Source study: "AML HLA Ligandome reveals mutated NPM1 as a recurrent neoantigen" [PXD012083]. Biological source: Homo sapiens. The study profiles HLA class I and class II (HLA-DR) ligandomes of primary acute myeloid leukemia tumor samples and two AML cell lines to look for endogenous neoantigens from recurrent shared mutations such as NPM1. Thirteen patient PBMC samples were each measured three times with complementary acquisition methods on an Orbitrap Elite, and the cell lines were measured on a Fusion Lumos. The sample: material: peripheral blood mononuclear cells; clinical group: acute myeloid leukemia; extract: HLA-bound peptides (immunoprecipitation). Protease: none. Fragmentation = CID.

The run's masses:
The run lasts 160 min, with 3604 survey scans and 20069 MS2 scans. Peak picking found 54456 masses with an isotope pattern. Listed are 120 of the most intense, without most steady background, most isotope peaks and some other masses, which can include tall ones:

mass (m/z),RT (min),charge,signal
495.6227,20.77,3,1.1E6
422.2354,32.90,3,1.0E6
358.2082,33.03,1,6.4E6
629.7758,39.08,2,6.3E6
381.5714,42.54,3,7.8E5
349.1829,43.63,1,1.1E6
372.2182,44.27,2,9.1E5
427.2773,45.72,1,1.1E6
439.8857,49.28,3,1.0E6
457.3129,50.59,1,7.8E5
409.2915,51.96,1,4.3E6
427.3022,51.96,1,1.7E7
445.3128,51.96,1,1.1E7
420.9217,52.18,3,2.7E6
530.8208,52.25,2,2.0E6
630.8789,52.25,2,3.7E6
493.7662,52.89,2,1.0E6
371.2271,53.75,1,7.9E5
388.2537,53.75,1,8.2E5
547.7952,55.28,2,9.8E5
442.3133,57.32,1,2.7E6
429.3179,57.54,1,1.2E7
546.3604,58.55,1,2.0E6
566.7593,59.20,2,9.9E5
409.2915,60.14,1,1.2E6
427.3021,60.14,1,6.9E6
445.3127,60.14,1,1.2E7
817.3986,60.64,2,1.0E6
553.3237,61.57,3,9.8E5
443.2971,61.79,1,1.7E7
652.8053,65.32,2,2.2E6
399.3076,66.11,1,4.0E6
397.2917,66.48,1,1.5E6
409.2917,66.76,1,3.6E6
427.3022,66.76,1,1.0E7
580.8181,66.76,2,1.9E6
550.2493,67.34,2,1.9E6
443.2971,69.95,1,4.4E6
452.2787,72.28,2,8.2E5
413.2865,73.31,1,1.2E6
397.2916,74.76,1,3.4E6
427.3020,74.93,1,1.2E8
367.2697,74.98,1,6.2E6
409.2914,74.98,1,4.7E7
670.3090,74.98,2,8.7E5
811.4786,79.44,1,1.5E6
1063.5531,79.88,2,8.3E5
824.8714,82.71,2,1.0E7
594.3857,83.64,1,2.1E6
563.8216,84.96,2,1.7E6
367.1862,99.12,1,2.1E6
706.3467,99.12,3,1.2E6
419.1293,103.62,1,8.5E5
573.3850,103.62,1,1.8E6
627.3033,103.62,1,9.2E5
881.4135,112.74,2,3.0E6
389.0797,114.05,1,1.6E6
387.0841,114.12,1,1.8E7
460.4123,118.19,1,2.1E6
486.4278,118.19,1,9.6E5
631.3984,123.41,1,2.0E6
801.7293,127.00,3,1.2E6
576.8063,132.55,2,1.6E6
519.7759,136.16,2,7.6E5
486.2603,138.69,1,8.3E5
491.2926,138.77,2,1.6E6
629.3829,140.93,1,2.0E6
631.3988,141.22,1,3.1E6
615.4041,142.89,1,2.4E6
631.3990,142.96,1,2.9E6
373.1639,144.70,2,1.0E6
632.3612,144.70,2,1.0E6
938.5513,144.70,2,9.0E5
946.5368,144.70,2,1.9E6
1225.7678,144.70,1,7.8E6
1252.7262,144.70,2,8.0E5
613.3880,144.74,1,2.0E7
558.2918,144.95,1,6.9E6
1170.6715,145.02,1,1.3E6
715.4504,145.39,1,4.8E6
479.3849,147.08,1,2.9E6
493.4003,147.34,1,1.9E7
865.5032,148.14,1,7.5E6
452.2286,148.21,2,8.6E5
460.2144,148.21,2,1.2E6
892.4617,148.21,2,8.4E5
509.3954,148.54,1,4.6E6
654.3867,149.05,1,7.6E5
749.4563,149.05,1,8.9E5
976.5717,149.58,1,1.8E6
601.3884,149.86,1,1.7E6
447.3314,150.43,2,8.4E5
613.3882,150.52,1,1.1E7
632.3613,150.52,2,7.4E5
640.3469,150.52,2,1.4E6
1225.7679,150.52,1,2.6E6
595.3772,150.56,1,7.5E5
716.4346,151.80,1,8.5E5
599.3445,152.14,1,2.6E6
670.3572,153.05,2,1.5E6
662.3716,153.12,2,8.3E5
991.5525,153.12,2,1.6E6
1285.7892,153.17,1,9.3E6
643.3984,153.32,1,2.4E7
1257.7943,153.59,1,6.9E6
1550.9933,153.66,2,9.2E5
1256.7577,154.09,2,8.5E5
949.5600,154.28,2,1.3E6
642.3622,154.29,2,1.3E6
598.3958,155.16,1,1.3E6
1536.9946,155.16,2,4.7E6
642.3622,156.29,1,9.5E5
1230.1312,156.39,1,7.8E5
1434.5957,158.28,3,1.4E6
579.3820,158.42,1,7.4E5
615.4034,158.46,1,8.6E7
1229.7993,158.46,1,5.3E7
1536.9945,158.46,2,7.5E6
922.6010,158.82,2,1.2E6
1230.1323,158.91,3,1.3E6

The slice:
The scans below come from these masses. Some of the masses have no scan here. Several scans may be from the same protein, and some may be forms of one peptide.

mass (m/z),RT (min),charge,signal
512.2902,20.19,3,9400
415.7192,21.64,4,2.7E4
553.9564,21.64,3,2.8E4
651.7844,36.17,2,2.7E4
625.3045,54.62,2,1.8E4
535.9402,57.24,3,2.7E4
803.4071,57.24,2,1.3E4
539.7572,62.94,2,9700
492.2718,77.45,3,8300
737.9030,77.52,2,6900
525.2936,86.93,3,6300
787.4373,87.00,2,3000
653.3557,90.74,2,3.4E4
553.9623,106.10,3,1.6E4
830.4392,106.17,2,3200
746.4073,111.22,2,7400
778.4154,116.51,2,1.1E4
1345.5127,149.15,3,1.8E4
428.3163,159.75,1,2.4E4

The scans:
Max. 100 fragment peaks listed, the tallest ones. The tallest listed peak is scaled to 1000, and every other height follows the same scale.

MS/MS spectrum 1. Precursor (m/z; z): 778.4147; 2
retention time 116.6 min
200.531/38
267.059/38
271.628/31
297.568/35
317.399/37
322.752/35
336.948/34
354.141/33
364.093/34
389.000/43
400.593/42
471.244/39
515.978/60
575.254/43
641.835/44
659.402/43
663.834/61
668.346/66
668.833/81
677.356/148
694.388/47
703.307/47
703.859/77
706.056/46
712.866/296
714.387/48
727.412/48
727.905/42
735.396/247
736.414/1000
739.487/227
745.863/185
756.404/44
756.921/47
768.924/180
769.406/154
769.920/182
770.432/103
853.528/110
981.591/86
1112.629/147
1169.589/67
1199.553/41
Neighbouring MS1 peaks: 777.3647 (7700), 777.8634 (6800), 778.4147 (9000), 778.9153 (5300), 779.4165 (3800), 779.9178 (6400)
Top candidate: TDQVMQNPRVLAAL
ID confidence: confident, 99%
Source protein: Nucleosome assembly protein 1-like 4 (NAP1L4, Q99733)
What each peak is: b13^2+ = 712.87 | y7 = 739.49 | p-NH3^2+ = 769.92 | p-H2O^2+ = 769.41 | b12^2+ = 677.36 | y10 = 1112.63 | y8 = 853.53 | y9 = 981.59 | b12-NH3^2+ = 668.83 | b13-H2O^2+ = 703.86 | b10 = 1169.59 | b12-H2O^2+ = 668.35 | b6 = 703.31 | b11^2+ = 641.84 | b5 = 575.25 | y13^2+ = 727.91

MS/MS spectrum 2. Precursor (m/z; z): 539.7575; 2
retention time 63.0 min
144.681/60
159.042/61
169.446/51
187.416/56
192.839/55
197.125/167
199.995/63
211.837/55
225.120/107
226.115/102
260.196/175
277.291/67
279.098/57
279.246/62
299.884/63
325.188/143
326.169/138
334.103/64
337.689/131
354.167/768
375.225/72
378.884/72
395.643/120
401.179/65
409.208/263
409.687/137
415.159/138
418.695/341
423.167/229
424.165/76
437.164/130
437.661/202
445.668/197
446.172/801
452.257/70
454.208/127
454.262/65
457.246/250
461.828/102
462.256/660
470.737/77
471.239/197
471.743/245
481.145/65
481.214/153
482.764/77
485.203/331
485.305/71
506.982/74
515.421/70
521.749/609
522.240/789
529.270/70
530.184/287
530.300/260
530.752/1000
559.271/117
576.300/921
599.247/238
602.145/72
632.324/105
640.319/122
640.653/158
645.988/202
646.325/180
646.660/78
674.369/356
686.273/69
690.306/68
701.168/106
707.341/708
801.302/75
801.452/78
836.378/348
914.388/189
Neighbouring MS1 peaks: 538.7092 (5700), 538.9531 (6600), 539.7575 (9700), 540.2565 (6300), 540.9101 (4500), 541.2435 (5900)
Top candidate: ELEMNSDLK
ID confidence: confident, 99%
Source protein: Small ribosomal subunit protein eS7 (RPS7, P62081)
What each peak is: p-H2O^2+ = 530.75 | y5 = 576.30 | y6 = 707.34 | y4 = 462.26 | y7 = 836.38 | y7^2+ = 418.70 | b4-H2O = 485.20 | b5-H2O = 599.25 | b8-H2O = 914.39 | y2 = 260.20 | y7-H2O^2+ = 409.69 | y5-NH3 = 559.27 | b2-H2O = 225.12 | b7-H2O = 801.30 | y3 = 375.23 | y6-NH3 = 690.31

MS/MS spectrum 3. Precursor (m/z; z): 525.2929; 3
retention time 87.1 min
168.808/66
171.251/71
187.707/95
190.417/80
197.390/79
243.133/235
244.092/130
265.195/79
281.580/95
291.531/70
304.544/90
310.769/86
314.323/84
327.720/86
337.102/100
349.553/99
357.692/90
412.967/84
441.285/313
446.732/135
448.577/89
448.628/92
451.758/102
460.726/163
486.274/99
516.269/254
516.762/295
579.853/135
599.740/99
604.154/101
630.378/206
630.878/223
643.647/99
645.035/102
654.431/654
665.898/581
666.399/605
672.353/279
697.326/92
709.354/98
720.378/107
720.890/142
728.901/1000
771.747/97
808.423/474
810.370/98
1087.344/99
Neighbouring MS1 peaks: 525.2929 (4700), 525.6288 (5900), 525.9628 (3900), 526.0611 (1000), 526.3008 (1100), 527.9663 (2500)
Top candidate: NEATGGKYVPRAVLV
ID confidence: probable, 90%
Source protein: Tubulin beta-4B chain (TUBB4B, P68371)
What each peak is: b14^2+ = 728.90 | y6 = 654.43 | y13^2+ isotope = 666.40 | y13^2+ = 665.90 | b13^2+ = 672.35 | y12^2+ isotope = 630.88 | y12^2+ = 630.38 | b9^2+ = 460.73 | y11^2+ = 579.85 | b2 = 244.09 | y6^2+ = 327.72

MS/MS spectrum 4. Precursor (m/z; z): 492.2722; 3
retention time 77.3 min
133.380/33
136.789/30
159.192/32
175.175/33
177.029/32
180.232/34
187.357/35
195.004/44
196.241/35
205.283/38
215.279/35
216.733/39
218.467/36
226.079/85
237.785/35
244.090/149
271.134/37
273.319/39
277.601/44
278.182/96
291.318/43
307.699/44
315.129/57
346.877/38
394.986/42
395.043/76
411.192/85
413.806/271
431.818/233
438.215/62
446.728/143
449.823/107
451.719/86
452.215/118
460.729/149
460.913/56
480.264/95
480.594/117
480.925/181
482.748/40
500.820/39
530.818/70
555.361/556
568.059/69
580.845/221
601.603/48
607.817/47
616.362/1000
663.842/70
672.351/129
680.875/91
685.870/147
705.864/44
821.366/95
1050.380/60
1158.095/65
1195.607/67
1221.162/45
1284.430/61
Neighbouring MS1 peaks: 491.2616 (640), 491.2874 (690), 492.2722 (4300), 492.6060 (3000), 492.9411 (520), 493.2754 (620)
Relative to scan 3, this peptide measures about 99.06 Da lighter. The peaks in common include that scan's b2, b9^2+ and b13^2+. Shifted by that mass, divided by the ion's charge: that scan's y6 to 555.36 (y5 here), y6^2+ to 278.18 (y5^2+ here), y12^2+ to 580.85 (y11^2+ here), y13^2+ to 616.36 (y12^2+ here).
Top candidate: NEATGGKYVPRAVL
ID confidence: probable, 90%
Source protein: Tubulin beta-4B chain (TUBB4B, P68371)
What each peak is: y12^2+ = 616.36 | y5 = 555.36 | y11^2+ = 580.85 | b9^2+ = 460.73 | b2 = 244.09 | b13^2+ = 672.35 | b9-NH3^2+ = 452.22 | y5^2+ = 278.18 | b8 = 821.37 | y13^2+ = 680.88 | b9-H2O^2+ = 451.72 | b8^2+ = 411.19 | b2-H2O = 226.08 | b13-NH3^2+ = 663.84 | b3 = 315.13

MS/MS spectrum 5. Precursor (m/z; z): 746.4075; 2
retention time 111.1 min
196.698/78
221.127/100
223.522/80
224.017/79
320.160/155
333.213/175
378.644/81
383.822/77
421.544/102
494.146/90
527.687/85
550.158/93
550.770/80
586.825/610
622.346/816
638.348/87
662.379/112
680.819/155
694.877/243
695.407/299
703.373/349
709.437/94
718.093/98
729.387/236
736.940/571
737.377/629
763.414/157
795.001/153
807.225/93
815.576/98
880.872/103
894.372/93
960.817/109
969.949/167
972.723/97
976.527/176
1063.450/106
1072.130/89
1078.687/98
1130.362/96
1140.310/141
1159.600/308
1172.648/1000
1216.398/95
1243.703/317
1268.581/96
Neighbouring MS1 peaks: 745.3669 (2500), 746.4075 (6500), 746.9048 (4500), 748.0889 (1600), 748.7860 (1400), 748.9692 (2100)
Top candidate: TFAPVNVTTEVKSV
ID confidence: probable, 90%
Source protein: Elongation factor 1-alpha 1 (EEF1A1, P68104) (or a close relative)
What each peak is: y11 = 1172.65 | y12^2+ = 622.35 | y11^2+ = 586.83 | y12 = 1243.70 | b11 = 1159.60 | b7 = 729.39 | y9 = 976.53 | y3 = 333.21 | y7 = 763.41 | b3 = 320.16 | y6 = 662.38 | a2 = 221.13

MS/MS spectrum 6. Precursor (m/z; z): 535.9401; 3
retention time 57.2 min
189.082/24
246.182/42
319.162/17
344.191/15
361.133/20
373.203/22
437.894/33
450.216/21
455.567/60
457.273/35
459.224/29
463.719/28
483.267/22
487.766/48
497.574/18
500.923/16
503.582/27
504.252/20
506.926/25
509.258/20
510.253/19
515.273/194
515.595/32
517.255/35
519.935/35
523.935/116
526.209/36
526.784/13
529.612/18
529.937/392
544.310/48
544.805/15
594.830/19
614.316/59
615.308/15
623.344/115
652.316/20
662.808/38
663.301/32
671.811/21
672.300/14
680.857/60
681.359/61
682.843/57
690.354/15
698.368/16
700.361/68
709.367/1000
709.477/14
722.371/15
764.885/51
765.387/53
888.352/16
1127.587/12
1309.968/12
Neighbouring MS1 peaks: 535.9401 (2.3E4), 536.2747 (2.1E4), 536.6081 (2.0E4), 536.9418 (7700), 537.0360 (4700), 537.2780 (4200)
Top candidate: STGDGTLGRASEVEVK
ID confidence: confident, 99%
Source protein: Leucine-rich repeat flightless-interacting protein 1 (LRRFIP1, Q32MZ4)
What each peak is: y14^2+ = 709.37 | p-H2O^3+ = 529.94 | y12^2+ = 623.34 | y14-H2O^2+ = 700.36 | y13^2+ isotope = 681.36 | y13^2+ = 680.86 | y9^2+ = 487.77 | y10^2+ = 544.31 | y2 = 246.18 | b14-H2O^2+ = 671.81 | b10-NH3^2+ = 450.22 | b4 = 361.13 | y11^2+ = 594.83 | b14-NH3^2+ = 672.30

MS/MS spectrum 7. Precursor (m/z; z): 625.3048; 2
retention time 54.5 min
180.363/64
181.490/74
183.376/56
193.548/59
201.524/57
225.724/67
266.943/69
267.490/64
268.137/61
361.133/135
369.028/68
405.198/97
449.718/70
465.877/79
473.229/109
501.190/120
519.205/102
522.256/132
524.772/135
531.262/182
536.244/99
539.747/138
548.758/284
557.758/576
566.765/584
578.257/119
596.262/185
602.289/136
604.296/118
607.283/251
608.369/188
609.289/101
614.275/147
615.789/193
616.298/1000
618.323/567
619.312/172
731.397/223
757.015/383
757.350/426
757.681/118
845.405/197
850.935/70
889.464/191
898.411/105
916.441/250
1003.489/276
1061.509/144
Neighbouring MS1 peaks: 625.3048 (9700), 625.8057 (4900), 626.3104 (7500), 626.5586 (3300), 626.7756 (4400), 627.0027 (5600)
Top candidate: STGDGTLGRASEV
ID confidence: confident, 99%
Source protein: Leucine-rich repeat flightless-interacting protein 1 (LRRFIP1, Q32MZ4)
What each peak is: p-H2O^2+ = 616.30 | b12^2+ = 566.77 | b12-H2O^2+ = 557.76 | y6 = 618.32 | b11 = 1003.49 | b10 = 916.44 | y7 = 731.40 | b9 = 845.41 | y9 = 889.46 | y11^2+ = 531.26 | b7-H2O = 614.28 | y11 = 1061.51 | b4 = 361.13 | y11-H2O^2+ = 522.26 | b6-H2O = 501.19 | b6 = 519.21 | y4 = 405.20 | b10-H2O^2+ = 449.72

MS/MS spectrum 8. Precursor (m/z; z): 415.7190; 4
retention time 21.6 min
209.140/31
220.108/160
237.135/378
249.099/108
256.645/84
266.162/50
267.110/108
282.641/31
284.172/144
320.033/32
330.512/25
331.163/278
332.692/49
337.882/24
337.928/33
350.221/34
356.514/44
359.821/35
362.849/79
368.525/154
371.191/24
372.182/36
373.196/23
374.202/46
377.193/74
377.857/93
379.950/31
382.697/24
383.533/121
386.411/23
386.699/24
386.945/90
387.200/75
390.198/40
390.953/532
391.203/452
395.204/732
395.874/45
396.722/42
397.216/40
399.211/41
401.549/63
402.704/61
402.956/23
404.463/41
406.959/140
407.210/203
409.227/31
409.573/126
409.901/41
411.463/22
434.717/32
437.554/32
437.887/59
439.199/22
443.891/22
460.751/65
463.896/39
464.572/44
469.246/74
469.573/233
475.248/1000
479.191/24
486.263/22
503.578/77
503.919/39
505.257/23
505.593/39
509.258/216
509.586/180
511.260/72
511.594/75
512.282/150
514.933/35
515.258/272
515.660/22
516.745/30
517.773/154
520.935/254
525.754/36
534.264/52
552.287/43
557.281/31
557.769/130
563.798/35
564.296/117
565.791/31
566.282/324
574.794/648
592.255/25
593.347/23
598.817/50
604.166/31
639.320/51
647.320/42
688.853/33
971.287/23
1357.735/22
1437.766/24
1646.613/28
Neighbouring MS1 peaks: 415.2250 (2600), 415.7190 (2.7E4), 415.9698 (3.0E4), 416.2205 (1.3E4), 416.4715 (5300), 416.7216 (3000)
Top candidate: VHLDKAQQNNVEHK
ID confidence: confident, 99%
Source protein: Small ribosomal subunit protein eS7 (RPS7, P62081)
What each peak is: y12^3+ = 475.25 | y3-H2O = 395.20 | b10^2+ = 574.79 | y13^4+ = 390.95 | y13^4+ isotope = 391.20 | b2 = 237.14 | b10-NH3^2+ = 566.28 | y13^3+ = 520.94 | b9-NH3^2+ = 509.26 | b9^2+ = 517.77 | y4 = 512.28 | y2 = 284.17 | b10^3+ = 383.53 | int. EH-H2O = 249.10 | int. EH = 267.11 | y4^2+ = 256.65 | b8^2+ = 460.75 | y9^2+ = 534.26 | y2-H2O = 266.16 | b6^2+ = 332.69 | y9^3+ = 356.51 | b7^2+ = 396.72 | y10^3+ = 399.21 | b13^3+ isotope = 505.59 | y9-NH3^2+ = 525.75 | b3 = 350.22 | b12^2+ = 688.85 | y11^3+ = 437.55 | y7^2+ = 434.72 | a2 = 209.14 | b10-H2O^2+ = 565.79 | b13^3+ = 505.26 | p-NH3^4+ = 411.46

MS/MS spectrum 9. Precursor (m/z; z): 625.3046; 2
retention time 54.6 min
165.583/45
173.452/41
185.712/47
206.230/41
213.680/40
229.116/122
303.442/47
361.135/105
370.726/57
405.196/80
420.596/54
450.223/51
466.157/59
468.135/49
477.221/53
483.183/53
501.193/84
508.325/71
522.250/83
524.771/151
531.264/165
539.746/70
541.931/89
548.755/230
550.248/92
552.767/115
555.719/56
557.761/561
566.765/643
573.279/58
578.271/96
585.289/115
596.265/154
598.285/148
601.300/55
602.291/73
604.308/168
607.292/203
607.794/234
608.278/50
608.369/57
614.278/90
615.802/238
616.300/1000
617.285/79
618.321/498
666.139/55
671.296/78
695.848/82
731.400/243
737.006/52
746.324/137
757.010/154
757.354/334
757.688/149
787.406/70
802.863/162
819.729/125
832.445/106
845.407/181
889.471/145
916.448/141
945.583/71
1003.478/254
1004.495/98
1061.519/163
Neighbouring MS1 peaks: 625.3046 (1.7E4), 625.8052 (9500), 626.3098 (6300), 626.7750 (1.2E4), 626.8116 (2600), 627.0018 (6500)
Same precursor as scan 7 and at about the same time. Recurring here: that scan's b11, b12^2+, y4, y6, y7, y9, y11 and y11^2+.
Top candidate: STGDGTLGRASEV
ID confidence: confident, 99%
Source protein: Leucine-rich repeat flightless-interacting protein 1 (LRRFIP1, Q32MZ4)
What each peak is: p-H2O^2+ = 616.30 | b12^2+ = 566.77 | b12-H2O^2+ = 557.76 | y6 = 618.32 | b11 = 1003.48 | y7 = 731.40 | b9 = 845.41 | y11^2+ = 531.26 | y11 = 1061.52 | y9 = 889.47 | b10 = 916.45 | y2-H2O = 229.12 | y8 = 832.45 | b4 = 361.14 | y10 = 1004.50 | b7-H2O = 614.28 | b6-H2O = 501.19 | y11-H2O^2+ = 522.25 | y4 = 405.20 | b8-H2O = 671.30 | y12-NH3^2+ = 573.28 | y6-NH3 = 601.30

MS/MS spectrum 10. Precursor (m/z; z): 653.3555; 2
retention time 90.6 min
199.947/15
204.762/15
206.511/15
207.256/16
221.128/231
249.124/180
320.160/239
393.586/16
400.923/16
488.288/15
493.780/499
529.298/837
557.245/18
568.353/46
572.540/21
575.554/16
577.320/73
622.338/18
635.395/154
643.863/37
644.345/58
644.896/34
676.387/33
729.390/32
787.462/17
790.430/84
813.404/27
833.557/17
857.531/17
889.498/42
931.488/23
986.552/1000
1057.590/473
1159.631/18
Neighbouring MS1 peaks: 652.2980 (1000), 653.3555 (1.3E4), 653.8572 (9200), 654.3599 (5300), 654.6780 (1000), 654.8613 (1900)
Against scan 5, this peptide measures about 186.10 Da lighter. Recurring here: scan 5's b3 and b7. Shifted by that mass, divided by the ion's charge: scan 5's y7 to 577.32 (y5 here), y9 to 790.43 (y7 here), y11 to 986.55 (y9 here), y11^2+ to 493.78 (y9^2+ here), y12 to 1057.59 (y10 here).
Top candidate: TFAPVNVTTEVK
ID confidence: confident, 99%
Source protein: Elongation factor 1-alpha 1 (EEF1A1, P68104) (or a close relative)
What each peak is: y9 = 986.55 | y10^2+ = 529.30 | y9^2+ = 493.78 | y10 = 1057.59 | b3 = 320.16 | a2 = 221.13 | b2 = 249.12 | y7 = 790.43 | y5 = 577.32 | p-H2O^2+ = 644.35 | y8 = 889.50 | y6 = 676.39 | b7 = 729.39 | b9 = 931.49

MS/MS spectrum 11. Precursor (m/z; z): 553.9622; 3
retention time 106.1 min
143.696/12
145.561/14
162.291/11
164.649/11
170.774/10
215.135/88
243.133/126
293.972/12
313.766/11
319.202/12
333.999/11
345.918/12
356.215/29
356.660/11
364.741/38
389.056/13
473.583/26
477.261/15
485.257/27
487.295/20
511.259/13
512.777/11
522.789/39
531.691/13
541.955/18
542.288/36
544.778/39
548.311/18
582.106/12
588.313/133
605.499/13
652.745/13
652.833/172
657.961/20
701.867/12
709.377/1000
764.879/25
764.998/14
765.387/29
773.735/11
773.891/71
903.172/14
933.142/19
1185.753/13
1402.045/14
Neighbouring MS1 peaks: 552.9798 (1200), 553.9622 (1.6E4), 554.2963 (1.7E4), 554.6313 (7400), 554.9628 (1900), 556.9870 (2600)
Top candidate: LELEMNSDLKAQLR
ID confidence: confident, 99%
Source protein: Small ribosomal subunit protein eS7 (RPS7, P62081)
What each peak is: y12^2+ = 709.38 | y11^2+ = 652.83 | y10^2+ = 588.31 | b2 = 243.13 | a2 = 215.14 | y13^2+ = 773.89 | y9^2+ = 522.79 | y6^2+ = 364.74 | b3 = 356.22 | y13-NH3^2+ = 765.39 | b4 = 485.26 | y13-H2O^2+ = 764.88 | y4 = 487.30

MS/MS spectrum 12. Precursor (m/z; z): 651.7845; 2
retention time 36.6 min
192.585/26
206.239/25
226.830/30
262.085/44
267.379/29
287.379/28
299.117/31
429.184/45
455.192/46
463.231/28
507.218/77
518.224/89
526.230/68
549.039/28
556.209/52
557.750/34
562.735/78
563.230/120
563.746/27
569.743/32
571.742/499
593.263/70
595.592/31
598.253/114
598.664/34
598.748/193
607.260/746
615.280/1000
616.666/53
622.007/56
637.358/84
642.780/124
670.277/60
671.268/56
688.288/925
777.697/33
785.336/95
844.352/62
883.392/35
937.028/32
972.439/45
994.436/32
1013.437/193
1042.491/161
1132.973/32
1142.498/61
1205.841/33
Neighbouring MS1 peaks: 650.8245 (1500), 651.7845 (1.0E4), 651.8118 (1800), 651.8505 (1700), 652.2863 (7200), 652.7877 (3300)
Top candidate: AGDSKNDPPMEAA
ID confidence: confident, 99%
Source protein: Elongation factor 1-alpha 1 (EEF1A1, P68104) (or a close relative)
What each peak is: y6 = 615.28 | b7 = 688.29 | b12^2+ = 607.26 | b11^2+ = 571.74 | b10 = 1013.44 | b12-NH3^2+ = 598.75 | p-H2O^2+ = 642.78 | b11-NH3^2+ = 563.23 | b12-H2O^2+ = 598.25 | b8 = 785.34 | y5 = 518.22 | b11-H2O^2+ = 562.74 | b10^2+ = 507.22 | int. PPMEA = 526.23 | y8 = 844.35 | b11 = 1142.50 | b7-H2O = 670.28 | b7-NH3 = 671.27 | int. PPME = 455.19 | y9 = 972.44

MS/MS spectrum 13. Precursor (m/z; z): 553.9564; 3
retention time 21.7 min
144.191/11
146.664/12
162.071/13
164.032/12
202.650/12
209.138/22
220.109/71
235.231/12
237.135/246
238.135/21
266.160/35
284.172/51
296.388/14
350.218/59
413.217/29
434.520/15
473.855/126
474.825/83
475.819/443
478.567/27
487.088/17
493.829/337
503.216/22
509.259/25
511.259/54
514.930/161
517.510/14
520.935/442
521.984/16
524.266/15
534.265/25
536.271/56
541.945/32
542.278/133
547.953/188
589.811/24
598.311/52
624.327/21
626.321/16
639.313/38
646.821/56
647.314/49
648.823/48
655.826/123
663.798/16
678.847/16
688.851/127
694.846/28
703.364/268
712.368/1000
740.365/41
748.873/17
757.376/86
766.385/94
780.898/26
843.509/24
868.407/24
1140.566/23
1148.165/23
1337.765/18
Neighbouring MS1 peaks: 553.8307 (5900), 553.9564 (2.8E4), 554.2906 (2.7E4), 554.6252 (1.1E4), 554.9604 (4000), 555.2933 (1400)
Same neutral mass as scan 8, in a different charge state and at about the same time. Recurring here: that scan's b2, b3, b12^2+, y2, y9^2+ and y13^3+.
Top candidate: VHLDKAQQNNVEHK
ID confidence: confident, 99%
Source protein: Small ribosomal subunit protein eS7 (RPS7, P62081)
What each peak is: y12^2+ = 712.37 | y13^3+ = 520.94 | y12-H2O^2+ = 703.36 | b2 = 237.14 | p-H2O^3+ = 547.95 | b12^2+ = 688.85 | y11^2+ = 655.83 | b13^2+ = 757.38 | b3 = 350.22 | y11-H2O^2+ = 646.82 | y10^2+ = 598.31 | y2 = 284.17 | y11-NH3^2+ = 647.31 | y6 = 740.37 | y2-H2O = 266.16 | y3 = 413.22 | y13^2+ = 780.90 | y9^2+ = 534.27 | b9-NH3^2+ = 509.26 | a2 = 209.14 | b11^2+ = 624.33 | b13-NH3^2+ = 748.87 | y5 = 626.32

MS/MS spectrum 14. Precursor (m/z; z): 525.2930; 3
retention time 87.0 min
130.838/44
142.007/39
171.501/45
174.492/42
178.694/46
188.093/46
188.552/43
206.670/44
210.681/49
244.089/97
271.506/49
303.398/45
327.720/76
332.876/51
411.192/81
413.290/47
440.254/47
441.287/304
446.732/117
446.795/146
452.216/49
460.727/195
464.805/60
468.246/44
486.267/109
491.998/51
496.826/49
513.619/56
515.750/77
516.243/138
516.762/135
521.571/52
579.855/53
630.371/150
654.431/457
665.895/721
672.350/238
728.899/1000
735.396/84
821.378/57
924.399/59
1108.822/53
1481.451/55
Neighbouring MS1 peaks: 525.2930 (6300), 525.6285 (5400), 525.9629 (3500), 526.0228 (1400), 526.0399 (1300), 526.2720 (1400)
The same precursor as scan 3 and at about the same time. Recurring here: that scan's b9^2+, b13^2+, b14^2+, y6, y6^2+, y11^2+, y12^2+ and y13^2+.
Top candidate: NEATGGKYVPRAVLV
ID confidence: confident, 99%
Source protein: Tubulin beta-4B chain (TUBB4B, P68371)
What each peak is: b14^2+ = 728.90 | y13^2+ = 665.90 | y6 = 654.43 | b13^2+ = 672.35 | b9^2+ = 460.73 | y12^2+ = 630.37 | b2 = 244.09 | b8^2+ = 411.19 | y6^2+ = 327.72 | b8 = 821.38 | y11^2+ = 579.86 | b9-NH3^2+ = 452.22

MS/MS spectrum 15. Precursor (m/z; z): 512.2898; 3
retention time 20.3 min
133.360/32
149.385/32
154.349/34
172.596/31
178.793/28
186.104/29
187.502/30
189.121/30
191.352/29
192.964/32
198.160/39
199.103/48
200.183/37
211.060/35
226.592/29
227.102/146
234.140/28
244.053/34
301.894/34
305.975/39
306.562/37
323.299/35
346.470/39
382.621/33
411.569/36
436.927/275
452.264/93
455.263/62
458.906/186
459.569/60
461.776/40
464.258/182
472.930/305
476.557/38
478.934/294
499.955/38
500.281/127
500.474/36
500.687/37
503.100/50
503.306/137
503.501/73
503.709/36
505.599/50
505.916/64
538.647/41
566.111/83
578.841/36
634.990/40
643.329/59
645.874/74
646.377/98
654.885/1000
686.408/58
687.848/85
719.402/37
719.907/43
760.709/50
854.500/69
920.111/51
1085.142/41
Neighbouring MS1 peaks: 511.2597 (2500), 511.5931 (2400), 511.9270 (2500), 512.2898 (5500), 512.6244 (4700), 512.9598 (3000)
Top candidate: unknown

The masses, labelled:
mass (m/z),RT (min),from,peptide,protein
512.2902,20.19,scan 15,unknown,-
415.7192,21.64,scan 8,VHLDKAQQNNVEHK,RPS7
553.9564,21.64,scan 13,VHLDKAQQNNVEHK,RPS7
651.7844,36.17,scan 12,AGDSKNDPPMEAA,EEF1A1 (or a close relative)
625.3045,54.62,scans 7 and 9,STGDGTLGRASEV,LRRFIP1
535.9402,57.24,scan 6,STGDGTLGRASEVEVK,LRRFIP1
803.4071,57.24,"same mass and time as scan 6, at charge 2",STGDGTLGRASEVEVK,LRRFIP1
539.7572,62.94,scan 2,ELEMNSDLK,RPS7
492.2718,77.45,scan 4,NEATGGKYVPRAVL,TUBB4B
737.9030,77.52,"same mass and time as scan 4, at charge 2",NEATGGKYVPRAVL,TUBB4B
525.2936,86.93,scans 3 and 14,NEATGGKYVPRAVLV,TUBB4B
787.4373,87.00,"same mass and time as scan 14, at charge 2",NEATGGKYVPRAVLV,TUBB4B
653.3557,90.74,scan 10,TFAPVNVTTEVK,EEF1A1 (or a close relative)
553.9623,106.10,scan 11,LELEMNSDLKAQLR,RPS7
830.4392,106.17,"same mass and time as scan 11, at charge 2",LELEMNSDLKAQLR,RPS7
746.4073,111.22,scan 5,TFAPVNVTTEVKSV,EEF1A1 (or a close relative)
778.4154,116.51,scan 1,TDQVMQNPRVLAAL,NAP1L4
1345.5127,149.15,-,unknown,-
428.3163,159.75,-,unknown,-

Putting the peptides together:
- Scans 2, 8, 11 and 13: 3 peptides of Small ribosomal subunit protein eS7 (RPS7, P62081). These scans cover residues 28-41 and 156-169 of its 194 residues.
- Scans 3, 4 and 14: 2 peptides of Tubulin beta-4B chain (TUBB4B, P68371). These scans cover residues 52-66 of its 445 residues.
- Scans 5, 10 and 12: 3 peptides of Elongation factor 1-alpha 1 (EEF1A1, P68104). These scans cover residues 279-292 and 326-338 of its 462 residues. Each could also come from a close relative.
- Scans 6, 7 and 9: 2 peptides of Leucine-rich repeat flightless-interacting protein 1 (LRRFIP1, Q32MZ4). These scans cover residues 290-305 of its 808 residues.